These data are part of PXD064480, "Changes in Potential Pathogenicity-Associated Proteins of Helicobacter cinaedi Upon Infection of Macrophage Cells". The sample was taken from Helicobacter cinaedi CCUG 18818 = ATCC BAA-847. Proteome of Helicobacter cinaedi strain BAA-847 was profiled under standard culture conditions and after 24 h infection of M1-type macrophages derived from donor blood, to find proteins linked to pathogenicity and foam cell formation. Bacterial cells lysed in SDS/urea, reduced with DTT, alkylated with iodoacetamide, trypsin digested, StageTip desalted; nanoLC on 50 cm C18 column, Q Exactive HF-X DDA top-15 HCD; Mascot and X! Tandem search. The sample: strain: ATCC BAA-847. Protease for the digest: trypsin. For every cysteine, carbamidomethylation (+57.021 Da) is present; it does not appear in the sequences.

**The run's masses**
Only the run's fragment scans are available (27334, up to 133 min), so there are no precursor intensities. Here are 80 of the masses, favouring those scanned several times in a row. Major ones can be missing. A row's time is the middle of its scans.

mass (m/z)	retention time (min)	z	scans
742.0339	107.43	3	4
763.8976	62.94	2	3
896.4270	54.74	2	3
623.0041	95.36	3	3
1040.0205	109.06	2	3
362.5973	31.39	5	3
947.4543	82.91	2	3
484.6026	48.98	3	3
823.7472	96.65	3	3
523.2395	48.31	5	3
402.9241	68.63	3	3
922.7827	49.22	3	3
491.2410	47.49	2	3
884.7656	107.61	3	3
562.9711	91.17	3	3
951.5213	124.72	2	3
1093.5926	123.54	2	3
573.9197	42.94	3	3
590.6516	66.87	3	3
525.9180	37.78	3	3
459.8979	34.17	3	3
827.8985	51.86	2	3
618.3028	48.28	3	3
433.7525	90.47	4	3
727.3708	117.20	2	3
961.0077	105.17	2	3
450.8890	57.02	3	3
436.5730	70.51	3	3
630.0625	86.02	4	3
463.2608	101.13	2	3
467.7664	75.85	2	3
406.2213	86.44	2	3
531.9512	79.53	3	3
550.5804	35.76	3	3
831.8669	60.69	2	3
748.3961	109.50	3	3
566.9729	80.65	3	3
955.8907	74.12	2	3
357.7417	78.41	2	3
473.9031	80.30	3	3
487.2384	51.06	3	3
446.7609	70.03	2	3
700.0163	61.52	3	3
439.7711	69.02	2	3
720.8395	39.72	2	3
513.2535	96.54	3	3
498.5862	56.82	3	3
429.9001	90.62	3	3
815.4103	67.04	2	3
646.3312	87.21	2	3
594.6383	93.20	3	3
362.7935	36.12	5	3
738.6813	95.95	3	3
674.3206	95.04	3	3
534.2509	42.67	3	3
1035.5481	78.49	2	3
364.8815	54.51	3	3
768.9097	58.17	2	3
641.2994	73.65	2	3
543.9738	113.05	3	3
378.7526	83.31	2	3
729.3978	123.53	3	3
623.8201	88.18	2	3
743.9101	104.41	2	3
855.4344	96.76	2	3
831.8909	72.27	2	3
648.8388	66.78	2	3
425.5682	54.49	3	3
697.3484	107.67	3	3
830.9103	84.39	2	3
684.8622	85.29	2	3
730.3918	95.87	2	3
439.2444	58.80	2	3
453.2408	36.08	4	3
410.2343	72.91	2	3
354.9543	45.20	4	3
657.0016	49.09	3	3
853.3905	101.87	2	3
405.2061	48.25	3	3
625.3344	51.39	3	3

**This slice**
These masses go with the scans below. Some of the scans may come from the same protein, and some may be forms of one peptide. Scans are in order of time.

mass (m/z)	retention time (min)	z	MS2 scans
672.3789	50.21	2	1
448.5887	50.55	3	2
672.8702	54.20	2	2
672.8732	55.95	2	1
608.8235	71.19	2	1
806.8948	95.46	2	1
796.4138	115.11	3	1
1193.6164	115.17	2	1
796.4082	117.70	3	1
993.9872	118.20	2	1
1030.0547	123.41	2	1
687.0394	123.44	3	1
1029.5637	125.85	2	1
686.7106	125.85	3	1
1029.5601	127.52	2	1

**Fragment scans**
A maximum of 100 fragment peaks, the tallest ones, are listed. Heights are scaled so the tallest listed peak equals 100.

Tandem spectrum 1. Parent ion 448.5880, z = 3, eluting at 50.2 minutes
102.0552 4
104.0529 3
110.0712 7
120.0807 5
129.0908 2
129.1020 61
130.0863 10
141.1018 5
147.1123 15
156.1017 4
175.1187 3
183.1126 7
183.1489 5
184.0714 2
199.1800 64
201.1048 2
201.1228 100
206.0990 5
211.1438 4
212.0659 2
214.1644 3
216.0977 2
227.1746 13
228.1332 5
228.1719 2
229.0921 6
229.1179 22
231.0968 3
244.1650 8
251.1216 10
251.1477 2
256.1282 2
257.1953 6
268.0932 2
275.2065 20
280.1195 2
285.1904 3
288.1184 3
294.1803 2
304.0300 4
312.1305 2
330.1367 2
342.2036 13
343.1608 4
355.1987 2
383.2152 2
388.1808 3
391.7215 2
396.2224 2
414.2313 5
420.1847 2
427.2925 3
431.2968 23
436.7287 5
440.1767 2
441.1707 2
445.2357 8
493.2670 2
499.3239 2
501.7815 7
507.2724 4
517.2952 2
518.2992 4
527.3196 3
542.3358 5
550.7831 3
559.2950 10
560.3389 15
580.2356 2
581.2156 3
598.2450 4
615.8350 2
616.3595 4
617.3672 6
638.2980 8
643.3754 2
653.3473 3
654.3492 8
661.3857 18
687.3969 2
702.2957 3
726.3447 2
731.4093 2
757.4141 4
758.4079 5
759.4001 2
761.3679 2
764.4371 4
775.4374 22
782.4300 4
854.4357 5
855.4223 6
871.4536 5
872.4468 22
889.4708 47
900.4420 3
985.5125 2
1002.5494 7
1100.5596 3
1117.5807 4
Peaks accounted for: y1 +K (147.1123); y2 +K (275.2065); y4 +GV (431.2968); y5 +E (560.3389); y6 +T (661.3857); y8 +NN (889.4708); y8++ (445.2357); y9 +I (1002.5494); y9++ (501.7815); y10 +D (1117.5807); y10++ (559.2950); y11++ +L (615.8350); b2 +LL (227.1746); b3 +D (342.2036); y1-H2O (129.1020); y1-NH3 (130.0863); y2-H2O (257.1953); y6-H2O (643.3754); y7-H2O (757.4141); y7-NH3 (758.4079); y8-H2O (871.4536); y8-NH3 (872.4468); y8-NH3++ (436.7287); y9-NH3++ (493.2670); y10-NH3 (1100.5596); y10-NH3++ (550.7831); a2 (199.1800); int. LD-CO (201.1228); int. NT (216.0977); int. IN (228.1332); int. VK (228.1719); int. NN (229.0921); int. LD (229.1179); int. TE (231.0968); int. TEG (288.1184); int. NNT-H2O (312.1305); int. NNT (330.1367); int. DIN (343.1608); imm E (102.0552)
Candidate: LLDINNTEGVKK 0.99
Likely also present: KGVELTPLLHGGEHM[+15.9949]R [z=4] - y1 (175.1187); b3 (285.1904); b4 (414.2313); b5 (527.3196); y6 (702.2957)

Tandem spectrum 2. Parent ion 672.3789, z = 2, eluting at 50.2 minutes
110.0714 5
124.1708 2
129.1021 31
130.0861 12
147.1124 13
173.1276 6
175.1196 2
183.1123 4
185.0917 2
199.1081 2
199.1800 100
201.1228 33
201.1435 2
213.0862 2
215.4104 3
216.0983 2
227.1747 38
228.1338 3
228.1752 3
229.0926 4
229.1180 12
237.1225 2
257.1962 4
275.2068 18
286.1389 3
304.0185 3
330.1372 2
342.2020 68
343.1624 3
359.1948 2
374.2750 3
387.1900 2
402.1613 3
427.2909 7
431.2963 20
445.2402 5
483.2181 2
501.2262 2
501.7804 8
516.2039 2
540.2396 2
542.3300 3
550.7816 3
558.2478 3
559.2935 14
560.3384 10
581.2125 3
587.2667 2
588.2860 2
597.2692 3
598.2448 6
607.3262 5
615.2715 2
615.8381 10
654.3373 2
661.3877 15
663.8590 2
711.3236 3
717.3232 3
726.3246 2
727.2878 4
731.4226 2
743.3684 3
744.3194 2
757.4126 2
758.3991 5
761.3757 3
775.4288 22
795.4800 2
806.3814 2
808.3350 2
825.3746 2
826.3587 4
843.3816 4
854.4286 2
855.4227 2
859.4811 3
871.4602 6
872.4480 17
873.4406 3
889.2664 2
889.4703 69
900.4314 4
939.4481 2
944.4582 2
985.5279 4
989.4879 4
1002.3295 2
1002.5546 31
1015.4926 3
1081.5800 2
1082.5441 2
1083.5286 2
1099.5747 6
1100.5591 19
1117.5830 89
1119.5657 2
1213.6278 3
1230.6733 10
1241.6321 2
Same neutral mass as scan 1, at another charge and at about the same time. Shared peaks include that scan's y6, y8, y8++, y9, y9++, y10, y10++ and y11++.
Peaks accounted for: y1 +K (147.1124); y2 +K (275.2068); y3 +V (374.2750); y4 +G (431.2963); y5 +E (560.3384); y6 +T (661.3877); y7 +N (775.4288); y8 +N (889.4703); y8++ (445.2402); y9 +I (1002.5546); y9++ (501.7804); y10 +D (1117.5830); y10++ (559.2935); y11 +L (1230.6733); y11++ (615.8381); b2 +LL (227.1747); b3 +D (342.2020); y1-H2O (129.1021); y1-NH3 (130.0861); y2-H2O (257.1962); y5-H2O (542.3300); y7-H2O (757.4126); y7-NH3 (758.3991); y8-H2O (871.4602); y8-NH3 (872.4480); y9-NH3 (985.5279); y10-H2O (1099.5747); y10-NH3 (1100.5591); y10-NH3++ (550.7816); y11-NH3 (1213.6278); y11-NH3++ (607.3262); a2 (199.1800); p-NH3++ (663.8590); int. LD-CO (201.1228); int. NT (216.0983); int. IN (228.1338); int. NN (229.0926); int. LD (229.1180); int. EGV (286.1389); int. NNT (330.1372); int. DIN (343.1624); int. NTEG (402.1613); b2 iso1 (228.1752)
Candidate: LLDINNTEGVKK 0.99

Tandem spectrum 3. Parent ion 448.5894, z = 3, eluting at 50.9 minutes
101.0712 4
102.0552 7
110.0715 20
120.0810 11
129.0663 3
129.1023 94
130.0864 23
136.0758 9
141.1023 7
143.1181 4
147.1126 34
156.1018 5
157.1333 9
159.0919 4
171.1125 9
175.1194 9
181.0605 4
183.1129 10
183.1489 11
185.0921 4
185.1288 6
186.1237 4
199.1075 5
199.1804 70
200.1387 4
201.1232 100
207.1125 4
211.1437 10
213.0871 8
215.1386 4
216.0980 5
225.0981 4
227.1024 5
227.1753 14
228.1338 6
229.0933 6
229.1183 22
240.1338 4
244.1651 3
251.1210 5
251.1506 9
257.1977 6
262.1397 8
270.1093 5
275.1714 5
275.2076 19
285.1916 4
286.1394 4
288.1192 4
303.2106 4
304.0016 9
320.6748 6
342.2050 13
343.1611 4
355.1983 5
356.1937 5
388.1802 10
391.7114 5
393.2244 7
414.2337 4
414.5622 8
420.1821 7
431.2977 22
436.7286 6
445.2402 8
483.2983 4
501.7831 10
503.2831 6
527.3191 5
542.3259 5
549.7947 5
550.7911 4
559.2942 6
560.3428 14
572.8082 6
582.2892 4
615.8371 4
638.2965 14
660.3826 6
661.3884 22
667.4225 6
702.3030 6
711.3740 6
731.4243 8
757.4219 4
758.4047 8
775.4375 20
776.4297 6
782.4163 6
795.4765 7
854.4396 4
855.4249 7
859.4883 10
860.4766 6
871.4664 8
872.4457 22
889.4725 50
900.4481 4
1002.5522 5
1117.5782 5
Same neutral mass as scan 2, at another charge. The peaks in common include that scan's y7, y8, y8++, y9, y9++, y10, y10++ and y11++.
Peaks accounted for: y1 +K (147.1126); y2 +K (275.2076); y4 +GV (431.2977); y5 +E (560.3428); y6 +T (661.3884); y7 +N (775.4375); y8 +N (889.4725); y8++ (445.2402); y9 +I (1002.5522); y9++ (501.7831); y10 +D (1117.5782); y10++ (559.2942); y11++ +L (615.8371); b2 +LL (227.1753); b3 +D (342.2050); y1-H2O (129.1023); y1-NH3 (130.0864); y2-H2O (257.1977); y5-H2O (542.3259); y7-H2O (757.4219); y7-NH3 (758.4047); y8-H2O (871.4664); y8-NH3 (872.4457); y8-NH3++ (436.7286); a2 (199.1804); int. TEG-H2O (270.1093); int. GVK (285.1916); int. EGV (286.1394); int. TEG (288.1192); int. DIN (343.1611); int. EGVK (414.2337); imm E (102.0552)
Candidate: LLDINNTEGVKK 0.99

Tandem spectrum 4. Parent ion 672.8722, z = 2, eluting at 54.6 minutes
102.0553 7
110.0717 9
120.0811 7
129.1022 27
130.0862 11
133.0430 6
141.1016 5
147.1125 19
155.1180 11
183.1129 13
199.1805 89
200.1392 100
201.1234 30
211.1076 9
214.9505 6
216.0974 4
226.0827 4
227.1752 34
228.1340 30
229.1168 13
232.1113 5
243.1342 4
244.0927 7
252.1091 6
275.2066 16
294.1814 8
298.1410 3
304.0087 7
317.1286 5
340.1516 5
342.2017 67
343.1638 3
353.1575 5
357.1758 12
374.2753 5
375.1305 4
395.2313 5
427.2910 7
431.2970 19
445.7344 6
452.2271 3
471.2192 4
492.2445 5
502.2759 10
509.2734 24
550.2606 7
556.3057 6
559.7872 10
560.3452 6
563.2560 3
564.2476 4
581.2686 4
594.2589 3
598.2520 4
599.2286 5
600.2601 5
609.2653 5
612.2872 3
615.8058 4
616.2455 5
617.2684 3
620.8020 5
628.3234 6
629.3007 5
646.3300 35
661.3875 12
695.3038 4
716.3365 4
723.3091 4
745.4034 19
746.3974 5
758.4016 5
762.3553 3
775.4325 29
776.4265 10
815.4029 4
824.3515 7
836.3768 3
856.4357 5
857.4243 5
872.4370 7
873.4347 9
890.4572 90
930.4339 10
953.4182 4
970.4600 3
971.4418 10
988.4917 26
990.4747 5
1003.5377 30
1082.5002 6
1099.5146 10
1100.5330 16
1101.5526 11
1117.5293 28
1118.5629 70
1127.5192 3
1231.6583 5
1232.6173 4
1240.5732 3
Against scan 3, the neutral mass is about 0.98 Da heavier. Shared peaks include that scan's b2, b3, y1, y2, y4, y5, y6 and y7. Moved by the same mass, divided by the ion's charge: scan 3's y8 to 890.4572, y8++ to 445.7344, y9 to 1003.5377, y9++ to 502.2759, y10 to 1118.5629.
Peaks accounted for: y1 +K (147.1125); y2 +K (275.2066); y3 +V (374.2753); y4 +G (431.2970); y5 +E (560.3452); y6 +T (661.3875); y7 +N (775.4325); y8 +N[+0.9840] (890.4572); y8++ (445.7344); y9 +I (1003.5377); y9++ (502.2759); y10 +D (1118.5629); y10++ (559.7872); y11 +L (1231.6583); b2 +LL (227.1752); b3 +D (342.2017); y1-H2O (129.1022); y1-NH3 (130.0862); y7-NH3 (758.4016); y8-H2O (872.4370); y8-NH3 (873.4347); y10-NH3 (1101.5526); a2 (199.1805); int. LD-CO (201.1234); int. NT (216.0974); int. LD (229.1168); imm E (102.0553)
Candidate: LLDIN[+0.9840]NTEGVKK 0.85 or LLDINN[+0.9840]TEGVKK 0.15
Same sequence; the site is what is uncertain.

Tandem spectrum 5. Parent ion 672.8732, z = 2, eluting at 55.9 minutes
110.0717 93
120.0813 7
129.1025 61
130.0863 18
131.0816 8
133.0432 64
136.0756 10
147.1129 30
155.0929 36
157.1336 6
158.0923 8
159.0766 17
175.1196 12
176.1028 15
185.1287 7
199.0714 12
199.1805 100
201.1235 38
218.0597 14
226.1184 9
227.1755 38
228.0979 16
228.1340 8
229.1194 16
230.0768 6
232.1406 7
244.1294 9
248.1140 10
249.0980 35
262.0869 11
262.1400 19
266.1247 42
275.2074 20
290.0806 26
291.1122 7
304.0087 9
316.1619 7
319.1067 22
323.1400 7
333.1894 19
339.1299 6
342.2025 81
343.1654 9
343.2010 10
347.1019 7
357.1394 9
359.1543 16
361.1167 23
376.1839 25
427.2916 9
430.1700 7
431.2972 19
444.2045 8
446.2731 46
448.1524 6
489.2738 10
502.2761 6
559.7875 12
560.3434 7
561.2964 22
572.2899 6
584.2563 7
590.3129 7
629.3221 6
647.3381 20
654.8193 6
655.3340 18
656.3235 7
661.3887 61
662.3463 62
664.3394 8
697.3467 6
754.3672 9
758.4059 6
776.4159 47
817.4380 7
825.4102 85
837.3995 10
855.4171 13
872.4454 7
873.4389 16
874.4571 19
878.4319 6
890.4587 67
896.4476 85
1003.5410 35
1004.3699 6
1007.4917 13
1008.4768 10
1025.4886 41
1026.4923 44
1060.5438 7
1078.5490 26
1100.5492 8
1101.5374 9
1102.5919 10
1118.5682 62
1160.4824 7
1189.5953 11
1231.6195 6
The same precursor as scan 4. A modification may sit on another residue here, which would move the fragments between the two sites. Shared peaks include scan 4's y4, y5, y6, y8, y9, y9++, y10 and y10++.
Peaks accounted for: y1 +K (147.1129); y2 +K (275.2074); y4 +GV (431.2972); y5 +E (560.3434); y6 +T (661.3887); y7 +N[+0.9840] (776.4159); y8 +N (890.4587); y9 +I (1003.5410); y9++ (502.2761); y10 +D (1118.5682); y10++ (559.7875); b2 +LL (227.1755); b3 +D (342.2025); y1-H2O (129.1025); y1-NH3 (130.0863); y7-H2O (758.4059); y8-H2O (872.4454); y8-NH3 (873.4389); y10-H2O (1100.5492); y10-NH3 (1101.5374); a2 (199.1805)
Candidate: LLDINN[+0.9840]TEGVKK 0.99

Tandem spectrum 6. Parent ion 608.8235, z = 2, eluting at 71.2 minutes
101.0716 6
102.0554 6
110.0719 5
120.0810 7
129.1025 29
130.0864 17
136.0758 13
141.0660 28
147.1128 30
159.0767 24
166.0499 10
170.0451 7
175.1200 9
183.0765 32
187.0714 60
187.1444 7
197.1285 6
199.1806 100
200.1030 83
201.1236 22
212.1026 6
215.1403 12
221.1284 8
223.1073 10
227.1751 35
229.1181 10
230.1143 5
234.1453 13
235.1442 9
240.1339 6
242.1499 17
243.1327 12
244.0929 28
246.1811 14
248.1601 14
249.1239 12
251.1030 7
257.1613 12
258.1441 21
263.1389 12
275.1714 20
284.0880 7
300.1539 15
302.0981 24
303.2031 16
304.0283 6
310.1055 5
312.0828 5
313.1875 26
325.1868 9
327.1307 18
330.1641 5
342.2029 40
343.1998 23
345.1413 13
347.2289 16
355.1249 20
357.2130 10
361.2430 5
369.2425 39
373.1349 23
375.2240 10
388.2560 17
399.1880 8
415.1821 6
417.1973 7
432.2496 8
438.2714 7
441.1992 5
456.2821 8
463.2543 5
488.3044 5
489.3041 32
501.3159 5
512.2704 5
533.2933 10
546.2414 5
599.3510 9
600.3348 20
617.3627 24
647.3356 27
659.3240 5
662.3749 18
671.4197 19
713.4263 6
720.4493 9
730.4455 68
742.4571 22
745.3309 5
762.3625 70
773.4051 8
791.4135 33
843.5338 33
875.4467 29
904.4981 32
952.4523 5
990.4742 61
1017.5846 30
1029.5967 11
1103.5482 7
Relative to scan 4, the neutral mass is about 128.10 Da lighter. Shared peaks include that scan's b2, b3 and y1. Moved by the same mass: that scan's y3 to 246.1811 (y2 here), y4 to 303.2031 (y3 here), y5 to 432.2496 (y4 here), y6 to 533.2933 (y5 here), y7 to 647.3356 (y6 here).
Peaks accounted for: y1 +K (147.1128); y2 +V (246.1811); y3 +G (303.2031); y4 +E (432.2496); y5 +T (533.2933); y6 +N (647.3356); y7 +N[+0.9840] (762.3625); y8 +I (875.4467); y9 +D (990.4742); y10 +L (1103.5482); b2 +LL (227.1751); b3 +D (342.2029); y1-H2O (129.1025); y1-NH3 (130.0864); y5-H2O++ (258.1441); y7-NH3 (745.3309); a2 (199.1806); int. NTE-H2O (327.1307); int. NTE (345.1413); imm E (102.0554)
Candidate: LLDIN[+0.9840]NTEGVK 0.95

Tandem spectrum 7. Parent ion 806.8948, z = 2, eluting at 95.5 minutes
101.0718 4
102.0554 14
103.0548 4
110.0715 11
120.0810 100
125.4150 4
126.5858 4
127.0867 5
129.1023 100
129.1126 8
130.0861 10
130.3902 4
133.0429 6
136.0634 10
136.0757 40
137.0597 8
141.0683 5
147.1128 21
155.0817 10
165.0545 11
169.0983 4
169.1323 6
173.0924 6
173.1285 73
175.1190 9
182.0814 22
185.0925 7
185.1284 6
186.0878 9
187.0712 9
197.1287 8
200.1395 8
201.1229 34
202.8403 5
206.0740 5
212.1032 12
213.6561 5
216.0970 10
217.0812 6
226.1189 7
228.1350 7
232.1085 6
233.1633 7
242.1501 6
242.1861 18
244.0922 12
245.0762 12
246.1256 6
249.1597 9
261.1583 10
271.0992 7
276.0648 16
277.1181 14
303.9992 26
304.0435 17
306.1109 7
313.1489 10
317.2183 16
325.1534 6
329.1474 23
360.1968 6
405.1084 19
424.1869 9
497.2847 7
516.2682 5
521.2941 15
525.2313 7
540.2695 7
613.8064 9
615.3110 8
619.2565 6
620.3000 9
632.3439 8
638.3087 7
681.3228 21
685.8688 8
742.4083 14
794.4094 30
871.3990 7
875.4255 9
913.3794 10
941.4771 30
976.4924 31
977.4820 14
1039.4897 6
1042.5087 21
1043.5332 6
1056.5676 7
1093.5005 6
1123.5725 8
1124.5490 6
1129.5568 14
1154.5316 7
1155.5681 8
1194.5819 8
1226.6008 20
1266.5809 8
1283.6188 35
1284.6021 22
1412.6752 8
Peaks accounted for: y1 +R (175.1190); y3 +GQ (360.1968); y8 (976.4924); y9 +F (1123.5725); y10 +A (1194.5819); b2 +AI (185.1284); b10 (1124.5490); imm Q (101.0718); imm E (102.0554); imm F (120.0810); imm R (129.1126); imm Y (136.0757)
Candidate: AISM[+15.9949]AFPIYNEGQR 0.98

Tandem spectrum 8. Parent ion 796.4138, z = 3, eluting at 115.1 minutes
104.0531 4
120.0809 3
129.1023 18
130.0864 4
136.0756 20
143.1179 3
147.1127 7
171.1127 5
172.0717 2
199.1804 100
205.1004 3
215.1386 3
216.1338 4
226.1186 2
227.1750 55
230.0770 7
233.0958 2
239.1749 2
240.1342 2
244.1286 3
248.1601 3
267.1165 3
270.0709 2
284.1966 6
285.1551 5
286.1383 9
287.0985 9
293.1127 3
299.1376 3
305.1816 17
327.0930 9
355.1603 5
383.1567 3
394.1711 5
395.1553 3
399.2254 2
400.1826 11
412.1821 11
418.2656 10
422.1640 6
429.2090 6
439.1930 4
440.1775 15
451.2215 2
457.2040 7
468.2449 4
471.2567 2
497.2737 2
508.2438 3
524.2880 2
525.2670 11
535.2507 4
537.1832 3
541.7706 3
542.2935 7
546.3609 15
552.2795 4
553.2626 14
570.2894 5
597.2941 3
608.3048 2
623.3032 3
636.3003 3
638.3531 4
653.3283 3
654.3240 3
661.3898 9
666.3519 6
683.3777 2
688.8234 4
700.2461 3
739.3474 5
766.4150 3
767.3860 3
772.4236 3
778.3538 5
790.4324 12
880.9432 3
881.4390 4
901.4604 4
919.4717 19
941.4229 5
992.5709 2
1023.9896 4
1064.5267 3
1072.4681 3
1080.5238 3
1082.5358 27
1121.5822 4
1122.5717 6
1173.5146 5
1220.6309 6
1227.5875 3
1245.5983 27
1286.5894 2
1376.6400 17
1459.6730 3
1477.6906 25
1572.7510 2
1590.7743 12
Peaks accounted for: y1 +K (147.1127); y2 +T (248.1601); y3 +G (305.1816); y4 +I (418.2656); y5 +K (546.3609); y6 +D (661.3898); y7 +E (790.4324); y8 +E (919.4717); y9 +Y (1082.5358); y9++ (541.7706); y10 +Y (1245.5983); y10++ (623.3032); y11 +M (1376.6400); y11++ (688.8234); y12 +T (1477.6906); y12++ (739.3474); y13 +L (1590.7743); y15++ +GL (880.9432); y18++ +GND (1023.9896); y19++ +L (1080.5238); b2 +LL (227.1750); b7 (683.3777); y1-H2O (129.1023); y1-NH3 (130.0864); y7-H2O (772.4236); y8-H2O (901.4604); y9-H2O (1064.5267); y10-H2O (1227.5875); y12-H2O (1459.6730); y13-H2O (1572.7510); b7-NH3 (666.3519); b10-H2O (992.5709); a2 (199.1804); int. LG-CO (143.1179); int. LG (171.1127); int. GN (172.0717); int. TM-CO (205.1004); int. LT (215.1386); int. DK-CO (216.1338); int. ND (230.0770); int. TM (233.0958); int. DK (244.1286); int. LLG (284.1966); int. LGN (285.1551); int. DGL (286.1383); int. GND (287.0985); int. YE (293.1127); int. DGLL (399.2254); int. LGND (400.1826); int. YEED (537.1832); imm M (104.0531); imm Y (136.0756); y15++ iso1 (881.4390)
Candidate: LLLGNDGLLTMYYEEDKIGTK selected as M+1 0.99

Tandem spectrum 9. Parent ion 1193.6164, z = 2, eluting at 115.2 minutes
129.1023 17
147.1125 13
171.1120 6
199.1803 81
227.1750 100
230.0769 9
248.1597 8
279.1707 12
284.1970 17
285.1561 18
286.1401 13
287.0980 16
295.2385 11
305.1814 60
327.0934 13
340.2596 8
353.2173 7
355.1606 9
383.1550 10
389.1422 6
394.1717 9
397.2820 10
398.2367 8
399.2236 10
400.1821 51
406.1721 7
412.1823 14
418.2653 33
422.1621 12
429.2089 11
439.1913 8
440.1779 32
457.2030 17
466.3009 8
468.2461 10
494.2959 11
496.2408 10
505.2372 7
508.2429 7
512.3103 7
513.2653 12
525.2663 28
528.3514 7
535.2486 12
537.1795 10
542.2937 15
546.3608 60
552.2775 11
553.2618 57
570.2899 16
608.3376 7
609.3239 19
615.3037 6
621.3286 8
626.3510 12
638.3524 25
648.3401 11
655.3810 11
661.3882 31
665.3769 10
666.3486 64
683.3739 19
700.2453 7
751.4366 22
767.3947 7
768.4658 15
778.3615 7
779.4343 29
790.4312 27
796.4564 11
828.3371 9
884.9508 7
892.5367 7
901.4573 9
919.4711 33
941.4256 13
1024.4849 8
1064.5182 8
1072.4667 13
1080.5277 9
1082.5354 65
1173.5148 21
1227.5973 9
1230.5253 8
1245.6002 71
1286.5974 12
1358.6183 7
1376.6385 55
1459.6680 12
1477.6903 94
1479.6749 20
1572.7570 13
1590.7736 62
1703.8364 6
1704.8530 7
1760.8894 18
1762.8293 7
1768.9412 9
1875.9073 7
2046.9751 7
Peaks accounted for: y1 +K (147.1125); y2 +T (248.1597); y3 +G (305.1814); y4 +I (418.2653); y5 +K (546.3608); y6 +D (661.3882); y7 +E (790.4312); y8 +E (919.4711); y9 +Y (1082.5354); y10 +Y (1245.6002); y11 +M (1376.6385); y12 +T (1477.6903); y13 +L (1590.7736); y15 +GL (1760.8894); y16 +D (1875.9073); y18 +GN (2046.9751); y19++ +L (1080.5277); b2 +LL (227.1750); b3 +L (340.2596); b4 +G (397.2820); b6 +ND (626.3510); b7 +G (683.3739); b8 +L (796.4564); y1-H2O (129.1023); y5-H2O (528.3514); y8-H2O (901.4573); y9-H2O (1064.5182); y10-H2O (1227.5973); y11-H2O (1358.6183); y12-H2O (1459.6680); y13-H2O (1572.7570); b5-NH3 (494.2959); b6-H2O (608.3376); b6-NH3 (609.3239); b7-NH3 (666.3486); b8-NH3 (779.4343); a2 (199.1803); a7 (655.3810); a8 (768.4658); int. LG (171.1120); int. ND (230.0769); int. LLG (284.1970); int. LGN (285.1561); int. DGL (286.1401); int. GND (287.0980); int. LLGN (398.2367); int. DGLL (399.2236); int. LGND (400.1821); int. YEED (537.1795)
Candidate: LLLGNDGLLTMYYEEDKIGTK 0.99

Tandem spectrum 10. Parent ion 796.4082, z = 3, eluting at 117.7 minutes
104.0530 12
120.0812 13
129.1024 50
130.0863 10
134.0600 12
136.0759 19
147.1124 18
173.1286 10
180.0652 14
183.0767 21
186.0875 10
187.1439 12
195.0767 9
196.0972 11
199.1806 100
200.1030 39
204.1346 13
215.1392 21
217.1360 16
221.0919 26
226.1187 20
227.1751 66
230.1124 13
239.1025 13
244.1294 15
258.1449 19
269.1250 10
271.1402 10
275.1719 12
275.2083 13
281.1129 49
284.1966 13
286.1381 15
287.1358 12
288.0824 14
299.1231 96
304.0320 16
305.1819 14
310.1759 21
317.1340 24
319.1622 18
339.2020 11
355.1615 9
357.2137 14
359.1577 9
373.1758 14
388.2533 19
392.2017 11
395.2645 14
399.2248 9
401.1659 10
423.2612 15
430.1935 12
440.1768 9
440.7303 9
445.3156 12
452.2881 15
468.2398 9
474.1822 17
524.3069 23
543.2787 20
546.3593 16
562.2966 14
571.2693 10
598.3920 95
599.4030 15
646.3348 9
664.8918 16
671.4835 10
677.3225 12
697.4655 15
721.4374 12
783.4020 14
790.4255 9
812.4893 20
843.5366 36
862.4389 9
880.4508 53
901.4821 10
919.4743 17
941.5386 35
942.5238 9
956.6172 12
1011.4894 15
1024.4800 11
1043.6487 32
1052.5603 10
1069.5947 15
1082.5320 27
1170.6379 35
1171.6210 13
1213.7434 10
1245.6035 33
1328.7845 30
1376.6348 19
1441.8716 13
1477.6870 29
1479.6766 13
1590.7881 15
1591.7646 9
Compared with scan 9, this peptide measures about 0.98 Da heavier. Recurring here: that scan's y5, y7, y8, y9, y10, y11, y12 and y13.
Peaks accounted for: y1 +K (147.1124); y3 +GT (305.1819); y5 +KI (546.3593); y7 +ED (790.4255); y8 +E (919.4743); y9 +Y (1082.5320); y10 +Y (1245.6035); y11 +M (1376.6348); y12 +T (1477.6870); y13 +L (1590.7881); y18++ (1024.4800); b2 +LL (227.1751); y1-H2O (129.1024); y1-NH3 (130.0863); a2 (199.1806); int. LLG (284.1966); int. LGN[+0.9840] (286.1381); int. GN[+0.9840]D (288.0824); int. DKI (357.2137); int. LLGN[+0.9840] (399.2248); int. LGN[+0.9840]D (401.1659); imm M (104.0530); imm Y (136.0759)
Candidate: LLLGN[+0.9840]DGLLTMYYEEDKIGTK 0.90

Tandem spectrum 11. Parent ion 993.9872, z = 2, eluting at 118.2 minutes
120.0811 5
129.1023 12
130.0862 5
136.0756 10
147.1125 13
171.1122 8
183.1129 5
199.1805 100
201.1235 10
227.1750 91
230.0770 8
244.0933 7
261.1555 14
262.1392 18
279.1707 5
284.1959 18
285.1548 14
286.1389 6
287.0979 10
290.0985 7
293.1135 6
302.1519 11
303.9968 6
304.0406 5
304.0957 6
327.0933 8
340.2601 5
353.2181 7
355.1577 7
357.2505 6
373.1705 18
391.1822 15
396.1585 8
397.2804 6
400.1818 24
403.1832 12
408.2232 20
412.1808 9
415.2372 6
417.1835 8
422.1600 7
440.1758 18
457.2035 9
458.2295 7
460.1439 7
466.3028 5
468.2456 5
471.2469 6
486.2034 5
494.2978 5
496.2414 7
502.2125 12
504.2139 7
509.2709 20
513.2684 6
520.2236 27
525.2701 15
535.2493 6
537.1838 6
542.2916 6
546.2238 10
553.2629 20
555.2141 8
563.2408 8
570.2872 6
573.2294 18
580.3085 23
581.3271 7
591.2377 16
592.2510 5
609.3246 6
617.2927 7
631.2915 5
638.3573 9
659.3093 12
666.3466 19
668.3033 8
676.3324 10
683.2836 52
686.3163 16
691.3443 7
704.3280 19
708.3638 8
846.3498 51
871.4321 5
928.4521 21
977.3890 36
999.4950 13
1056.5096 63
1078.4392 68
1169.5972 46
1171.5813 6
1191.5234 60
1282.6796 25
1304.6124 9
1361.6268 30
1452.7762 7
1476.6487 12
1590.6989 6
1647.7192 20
Compared with scan 9, this peptide measures about 399.26 Da lighter. Recurring here: that scan's b2, b3, b4 and y1. Shifted by that mass: that scan's y7 to 391.1822 (y3 here), y8 to 520.2236 (y4 here), y9 to 683.2836 (y5 here), y10 to 846.3498 (y6 here), y11 to 977.3890 (y7 here).
Peaks accounted for: y1 +K (147.1125); y2 +D (262.1392); y3 +E (391.1822); y4 +E (520.2236); y5 +Y (683.2836); y6 +Y (846.3498); y7 +M (977.3890); y8 +T (1078.4392); y9 +L (1191.5234); y10 +L (1304.6124); y11 +G (1361.6268); y12 +D (1476.6487); y13 +N (1590.6989); y14 +G (1647.7192); b2 +LL (227.1750); b3 +L (340.2601); b4 +G (397.2804); y1-H2O (129.1023); y1-NH3 (130.0862); y3-H2O (373.1705); y4-H2O (502.2125); b5-NH3 (494.2978); b6-NH3 (609.3246); b7-NH3 (666.3466); a2 (199.1805); int. LG (171.1122); int. ND (230.0770); int. LLG (284.1959); int. LGN (285.1548); int. DGL (286.1389); int. GND (287.0979); int. YE (293.1135); int. TMY (396.1585); int. LGND (400.1818); int. YEED (537.1838); imm Y (136.0756)
Candidate: LLLGNDGLLTMYYEEDK 0.99

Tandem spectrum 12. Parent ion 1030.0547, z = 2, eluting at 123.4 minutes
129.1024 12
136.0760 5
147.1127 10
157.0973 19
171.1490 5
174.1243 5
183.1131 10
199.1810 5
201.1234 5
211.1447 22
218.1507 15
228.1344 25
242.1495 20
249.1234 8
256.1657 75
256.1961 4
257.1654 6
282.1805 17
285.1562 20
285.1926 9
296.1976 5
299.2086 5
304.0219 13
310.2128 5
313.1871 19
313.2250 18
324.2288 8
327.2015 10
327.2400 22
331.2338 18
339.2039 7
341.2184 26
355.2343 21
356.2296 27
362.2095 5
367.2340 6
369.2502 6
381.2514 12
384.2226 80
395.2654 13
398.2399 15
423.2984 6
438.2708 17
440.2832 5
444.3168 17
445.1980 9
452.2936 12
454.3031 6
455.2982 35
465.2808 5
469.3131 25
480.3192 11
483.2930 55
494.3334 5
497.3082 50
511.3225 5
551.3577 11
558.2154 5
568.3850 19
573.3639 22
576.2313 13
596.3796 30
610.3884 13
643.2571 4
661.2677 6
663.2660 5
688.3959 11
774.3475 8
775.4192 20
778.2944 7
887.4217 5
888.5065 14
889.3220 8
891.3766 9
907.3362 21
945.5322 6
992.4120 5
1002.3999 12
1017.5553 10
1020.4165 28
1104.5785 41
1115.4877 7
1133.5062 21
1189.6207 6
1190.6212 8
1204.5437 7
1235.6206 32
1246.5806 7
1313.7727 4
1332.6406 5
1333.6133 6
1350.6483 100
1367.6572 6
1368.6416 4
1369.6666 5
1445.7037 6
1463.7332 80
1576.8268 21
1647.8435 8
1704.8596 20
Peaks accounted for: y1 +K (147.1127); y2 +A (218.1507); y3 +L (331.2338); y4 +I (444.3168); y5 +E (573.3639); y6 +D (688.3959); y7 +S (775.4192); y8 +L (888.5065); y9 +E (1017.5553); y10 +S (1104.5785); y11 +M (1235.6206); y12 +N[+0.9840] (1350.6483); y13 +I (1463.7332); y14 +I (1576.8268); y15 +A (1647.8435); y16 +G (1704.8596); b2 +VG (157.0973); b3 +V (256.1657); b4 +V (355.2343); b6 +GA (483.2930); b7 +I (596.3796); y2-NH3 (201.1234); y3-H2O (313.2250); y12-H2O (1332.6406); y12-NH3 (1333.6133); b6-H2O (465.2808); a2 (129.1024); a4 (327.2400); a6 (455.2982); a7 (568.3850); int. VGA (228.1344); int. GAI (242.1495); int. GVVG (313.1871); int. VVGA (327.2015); int. VGAI (341.2184)
Candidate: VGVVGAIIN[+0.9840]MSELSDEILAK 0.99

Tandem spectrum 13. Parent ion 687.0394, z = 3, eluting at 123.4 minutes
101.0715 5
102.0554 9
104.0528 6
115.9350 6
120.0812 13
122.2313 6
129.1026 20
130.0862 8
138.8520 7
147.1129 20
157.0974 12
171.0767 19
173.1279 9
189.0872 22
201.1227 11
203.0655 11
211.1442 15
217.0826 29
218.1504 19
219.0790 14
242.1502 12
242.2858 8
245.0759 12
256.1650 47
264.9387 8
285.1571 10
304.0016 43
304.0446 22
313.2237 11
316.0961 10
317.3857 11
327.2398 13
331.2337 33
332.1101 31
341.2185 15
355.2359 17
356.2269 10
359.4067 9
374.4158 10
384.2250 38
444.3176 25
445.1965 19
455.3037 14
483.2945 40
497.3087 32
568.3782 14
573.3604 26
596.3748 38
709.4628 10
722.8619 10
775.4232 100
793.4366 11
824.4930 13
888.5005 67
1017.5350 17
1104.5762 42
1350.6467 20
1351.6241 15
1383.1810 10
The same neutral mass as scan 12, in a different charge state and at about the same time. The peaks in common include scan 12's y3, y4, y5, y7, y8, y9, y10 and y12.
Peaks accounted for: y1 +K (147.1129); y2 +A (218.1504); y3 +L (331.2337); y4 +I (444.3176); y5 +E (573.3604); y7 +SD (775.4232); y8 +L (888.5005); y9 +E (1017.5350); y10 +S (1104.5762); y12 +N[+0.9840]M (1350.6467); b2 +VG (157.0974); b3 +V (256.1650); b4 +V (355.2359); b6 +GA (483.2945); b7 +I (596.3748); b8 +I (709.4628); b9 +N[+0.9840] (824.4930); y1-NH3 (130.0862); y2-NH3 (201.1227); y3-H2O (313.2237); a2 (129.1026); a4 (327.2398); a7 (568.3782); int. SE-CO (189.0872); int. SD (203.0655); int. SE (217.0826); int. MS (219.0790); int. GAI (242.1502); int. DE (245.0759); int. SDE (332.1101); int. VGAI (341.2185); int. ELSD (445.1965); imm E (102.0554); imm M (104.0528)
Candidate: VGVVGAIIN[+0.9840]MSELSDEILAK 0.90

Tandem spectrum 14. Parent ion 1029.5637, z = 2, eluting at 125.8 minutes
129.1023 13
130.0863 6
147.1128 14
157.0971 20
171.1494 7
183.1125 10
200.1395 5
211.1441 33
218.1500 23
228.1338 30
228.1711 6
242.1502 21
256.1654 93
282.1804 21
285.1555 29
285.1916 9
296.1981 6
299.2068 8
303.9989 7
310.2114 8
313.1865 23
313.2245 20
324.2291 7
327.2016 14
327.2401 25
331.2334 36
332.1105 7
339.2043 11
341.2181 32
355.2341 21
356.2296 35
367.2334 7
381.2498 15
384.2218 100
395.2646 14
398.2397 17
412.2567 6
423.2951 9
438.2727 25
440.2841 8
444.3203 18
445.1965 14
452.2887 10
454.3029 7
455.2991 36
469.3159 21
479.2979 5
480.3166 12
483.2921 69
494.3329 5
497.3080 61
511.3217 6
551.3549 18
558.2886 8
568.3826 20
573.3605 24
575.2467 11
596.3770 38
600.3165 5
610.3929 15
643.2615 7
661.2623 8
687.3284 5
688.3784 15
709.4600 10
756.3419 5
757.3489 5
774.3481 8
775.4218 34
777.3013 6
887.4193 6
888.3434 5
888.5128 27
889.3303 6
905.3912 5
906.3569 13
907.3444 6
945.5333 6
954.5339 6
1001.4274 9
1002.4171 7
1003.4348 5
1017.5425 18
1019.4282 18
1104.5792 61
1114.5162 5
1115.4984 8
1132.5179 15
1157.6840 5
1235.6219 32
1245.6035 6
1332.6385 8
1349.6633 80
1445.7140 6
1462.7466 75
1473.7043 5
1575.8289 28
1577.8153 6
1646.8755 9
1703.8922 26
Compared with scan 12, the neutral mass is about 0.98 Da lighter. Shared peaks include scan 12's y2, y3, y4, y5, y7, y9, y10 and y11. Shifted by that mass: that scan's y12 to 1349.6633, y13 to 1462.7466, y14 to 1575.8289, y15 to 1646.8755, y16 to 1703.8922.
Peaks accounted for: y1 +K (147.1128); y2 +A (218.1500); y3 +L (331.2334); y4 +I (444.3203); y5 +E (573.3605); y7 +SD (775.4218); y9 +EL (1017.5425); y10 +S (1104.5792); y11 +M (1235.6219); y12 +N (1349.6633); y13 +I (1462.7466); y14 +I (1575.8289); y15 +A (1646.8755); y16 +G (1703.8922); b2 +VG (157.0971); b3 +V (256.1654); b4 +V (355.2341); b5 +G (412.2567); b6 +A (483.2921); b7 +I (596.3770); b8 +I (709.4600); y1-NH3 (130.0863); y2-H2O (200.1395); y3-H2O (313.2245); y12-NH3 (1332.6385); y13-NH3 (1445.7140); a2 (129.1023); a3 (228.1711); a4 (327.2401); a6 (455.2991); a7 (568.3826); int. IN (228.1338); int. GAI (242.1502); int. GVVG (313.1865); int. VVGA (327.2016); int. SDE (332.1105); int. IIN (341.2181); int. ELSD (445.1965)
Candidate: VGVVGAIINMSELSDEILAK 0.99

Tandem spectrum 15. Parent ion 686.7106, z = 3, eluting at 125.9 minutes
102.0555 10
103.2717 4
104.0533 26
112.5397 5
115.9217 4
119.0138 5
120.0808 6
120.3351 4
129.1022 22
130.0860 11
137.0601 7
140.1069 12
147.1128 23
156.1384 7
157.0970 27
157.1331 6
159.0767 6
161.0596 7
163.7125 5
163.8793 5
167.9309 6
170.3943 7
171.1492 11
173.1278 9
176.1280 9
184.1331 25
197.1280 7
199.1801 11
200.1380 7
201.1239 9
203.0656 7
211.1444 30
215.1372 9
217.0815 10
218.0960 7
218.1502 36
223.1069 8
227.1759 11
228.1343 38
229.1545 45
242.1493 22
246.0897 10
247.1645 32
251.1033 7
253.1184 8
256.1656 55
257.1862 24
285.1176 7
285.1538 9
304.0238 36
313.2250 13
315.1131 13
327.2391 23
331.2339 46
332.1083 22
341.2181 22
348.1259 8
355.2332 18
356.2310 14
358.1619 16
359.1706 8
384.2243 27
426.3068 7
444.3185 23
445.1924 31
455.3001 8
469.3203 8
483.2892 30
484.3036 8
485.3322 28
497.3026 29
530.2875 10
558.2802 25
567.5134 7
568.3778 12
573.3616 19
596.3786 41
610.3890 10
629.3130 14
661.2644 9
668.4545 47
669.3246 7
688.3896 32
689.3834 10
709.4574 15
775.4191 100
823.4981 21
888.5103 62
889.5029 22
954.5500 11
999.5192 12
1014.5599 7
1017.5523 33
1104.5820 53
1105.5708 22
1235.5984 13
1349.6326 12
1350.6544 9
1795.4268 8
Same neutral mass as scan 14, at another charge and at about the same time. Shared peaks include that scan's y1, y2, y3, y4, y5, y7, y9 and y10.
Peaks accounted for: y1 +K (147.1128); y2 +A (218.1502); y3 +L (331.2339); y4 +I (444.3185); y5 +E (573.3616); y6 +D (688.3896); y7 +S (775.4191); y8 +L (888.5103); y9 +E (1017.5523); y10 +S (1104.5820); b2 +VG (157.0970); b3 +V (256.1656); b4 +V (355.2332); b6 +GA (483.2892); b7 +I (596.3786); b8 +I (709.4574); b9 +N (823.4981); b10 +M (954.5500); y1-NH3 (130.0860); y2-H2O (200.1380); y2-NH3 (201.1239); y3-H2O (313.2250); y4-H2O (426.3068); y9-H2O (999.5192); a2 (129.1022); a4 (327.2391); a6 (455.3001); a7 (568.3778); int. II-CO (199.1801); int. SD (203.0656); int. SE (217.0815); int. NM-CO (218.0960); int. II (227.1759); int. IN (228.1343); int. GAI (242.1493); int. NM (246.0897); int. SDE (332.1083); int. IIN (341.2181); int. DEI (358.1619); int. ELSD (445.1924); imm E (102.0555); imm M (104.0533)
Candidate: VGVVGAIINMSELSDEILAK 0.99

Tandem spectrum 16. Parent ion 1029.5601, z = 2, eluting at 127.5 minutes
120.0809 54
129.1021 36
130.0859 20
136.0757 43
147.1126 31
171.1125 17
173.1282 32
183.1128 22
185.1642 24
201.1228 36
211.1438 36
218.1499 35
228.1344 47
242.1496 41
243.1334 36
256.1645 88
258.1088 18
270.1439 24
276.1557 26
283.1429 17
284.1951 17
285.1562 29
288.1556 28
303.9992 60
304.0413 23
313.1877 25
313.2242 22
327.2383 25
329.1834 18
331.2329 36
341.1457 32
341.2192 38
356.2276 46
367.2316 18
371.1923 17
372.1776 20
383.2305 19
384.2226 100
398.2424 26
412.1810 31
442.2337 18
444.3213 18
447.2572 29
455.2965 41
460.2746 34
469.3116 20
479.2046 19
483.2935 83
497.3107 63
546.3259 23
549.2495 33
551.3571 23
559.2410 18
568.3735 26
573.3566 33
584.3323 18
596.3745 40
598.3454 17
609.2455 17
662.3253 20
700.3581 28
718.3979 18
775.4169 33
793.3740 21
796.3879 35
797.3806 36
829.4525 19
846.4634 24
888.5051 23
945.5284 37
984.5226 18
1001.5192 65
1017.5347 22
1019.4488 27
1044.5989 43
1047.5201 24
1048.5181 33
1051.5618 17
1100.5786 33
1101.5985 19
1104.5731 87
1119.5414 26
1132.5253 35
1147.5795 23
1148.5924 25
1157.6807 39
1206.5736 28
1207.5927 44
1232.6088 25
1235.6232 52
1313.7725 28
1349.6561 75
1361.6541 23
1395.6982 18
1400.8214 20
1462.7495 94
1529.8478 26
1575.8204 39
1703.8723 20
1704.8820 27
Same neutral mass as scan 15, in a different charge state, but 2 min later. Recurring here: that scan's y2, y3, y4, y5, y7, y8, y9 and y10.
Peaks accounted for: y1 +K (147.1126); y2 +A (218.1499); y3 +L (331.2329); y4 +I (444.3213); y5 +E (573.3566); y7 +SD (775.4169); y8 +L (888.5051); y9 +E (1017.5347); y10 +S (1104.5731); y11 +M (1235.6232); y12 +N (1349.6561); y13 +I (1462.7495); y14 +I (1575.8204); y16 +GA (1703.8723); b3 +VGV (256.1645); b6 +VGA (483.2935); b7 +I (596.3745); y1-NH3 (130.0859); y2-NH3 (201.1228); y3-H2O (313.2242); a2 (129.1021); a6 (455.2965); int. VGA (228.1344); int. GAI (242.1496); int. GVVG (313.1877); int. IIN (341.2192); y16 iso1 (1704.8820)
Candidate: VGVVGAIINMSELSDEILAK 0.99

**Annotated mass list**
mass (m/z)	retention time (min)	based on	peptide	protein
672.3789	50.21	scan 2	LLDINNTEGVKK	Methyl-accepting chemotaxis protein (A0AAI8QHS2)
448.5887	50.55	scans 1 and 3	LLDINNTEGVKK	Methyl-accepting chemotaxis protein (A0AAI8QHS2)
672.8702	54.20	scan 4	LLDIN[+0.9840]NTEGVKK (site uncertain)	Methyl-accepting chemotaxis protein (A0AAI8QHS2)
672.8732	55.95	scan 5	LLDINN[+0.9840]TEGVKK	Methyl-accepting chemotaxis protein (A0AAI8QHS2)
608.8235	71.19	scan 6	LLDIN[+0.9840]NTEGVK	Methyl-accepting chemotaxis protein (A0AAI8QHS2)
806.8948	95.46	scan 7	AISM[+15.9949]AFPIYNEGQR	Methyl-accepting chemotaxis protein (A0AAI8QHS2)
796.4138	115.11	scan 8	LLLGNDGLLTMYYEEDKIGTK selected as M+1	Methyl-accepting chemotaxis protein (A0AAI8QHS2)
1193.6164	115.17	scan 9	LLLGNDGLLTMYYEEDKIGTK	Methyl-accepting chemotaxis protein (A0AAI8QHS2)
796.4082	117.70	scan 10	LLLGN[+0.9840]DGLLTMYYEEDKIGTK	Methyl-accepting chemotaxis protein (A0AAI8QHS2)
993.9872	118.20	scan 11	LLLGNDGLLTMYYEEDK	Methyl-accepting chemotaxis protein (A0AAI8QHS2)
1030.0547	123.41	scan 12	VGVVGAIIN[+0.9840]MSELSDEILAK	Methyl-accepting chemotaxis protein (A0AAI8QHS2)
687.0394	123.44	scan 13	VGVVGAIIN[+0.9840]MSELSDEILAK	Methyl-accepting chemotaxis protein (A0AAI8QHS2)
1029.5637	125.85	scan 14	VGVVGAIINMSELSDEILAK	Methyl-accepting chemotaxis protein (A0AAI8QHS2)
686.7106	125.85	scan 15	VGVVGAIINMSELSDEILAK	Methyl-accepting chemotaxis protein (A0AAI8QHS2)
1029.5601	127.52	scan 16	VGVVGAIINMSELSDEILAK	Methyl-accepting chemotaxis protein (A0AAI8QHS2)

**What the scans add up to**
- Scans 1, 2, 3, 4, 5, 6, 7, 8, 9, 10, 11, 12, 13, 14, 15 and 16: 6 peptides of Methyl-accepting chemotaxis protein (HCBAA847_1823, A0AAI8QHS2). These scans cover residues 192-225 and 236-268 of its 699 residues.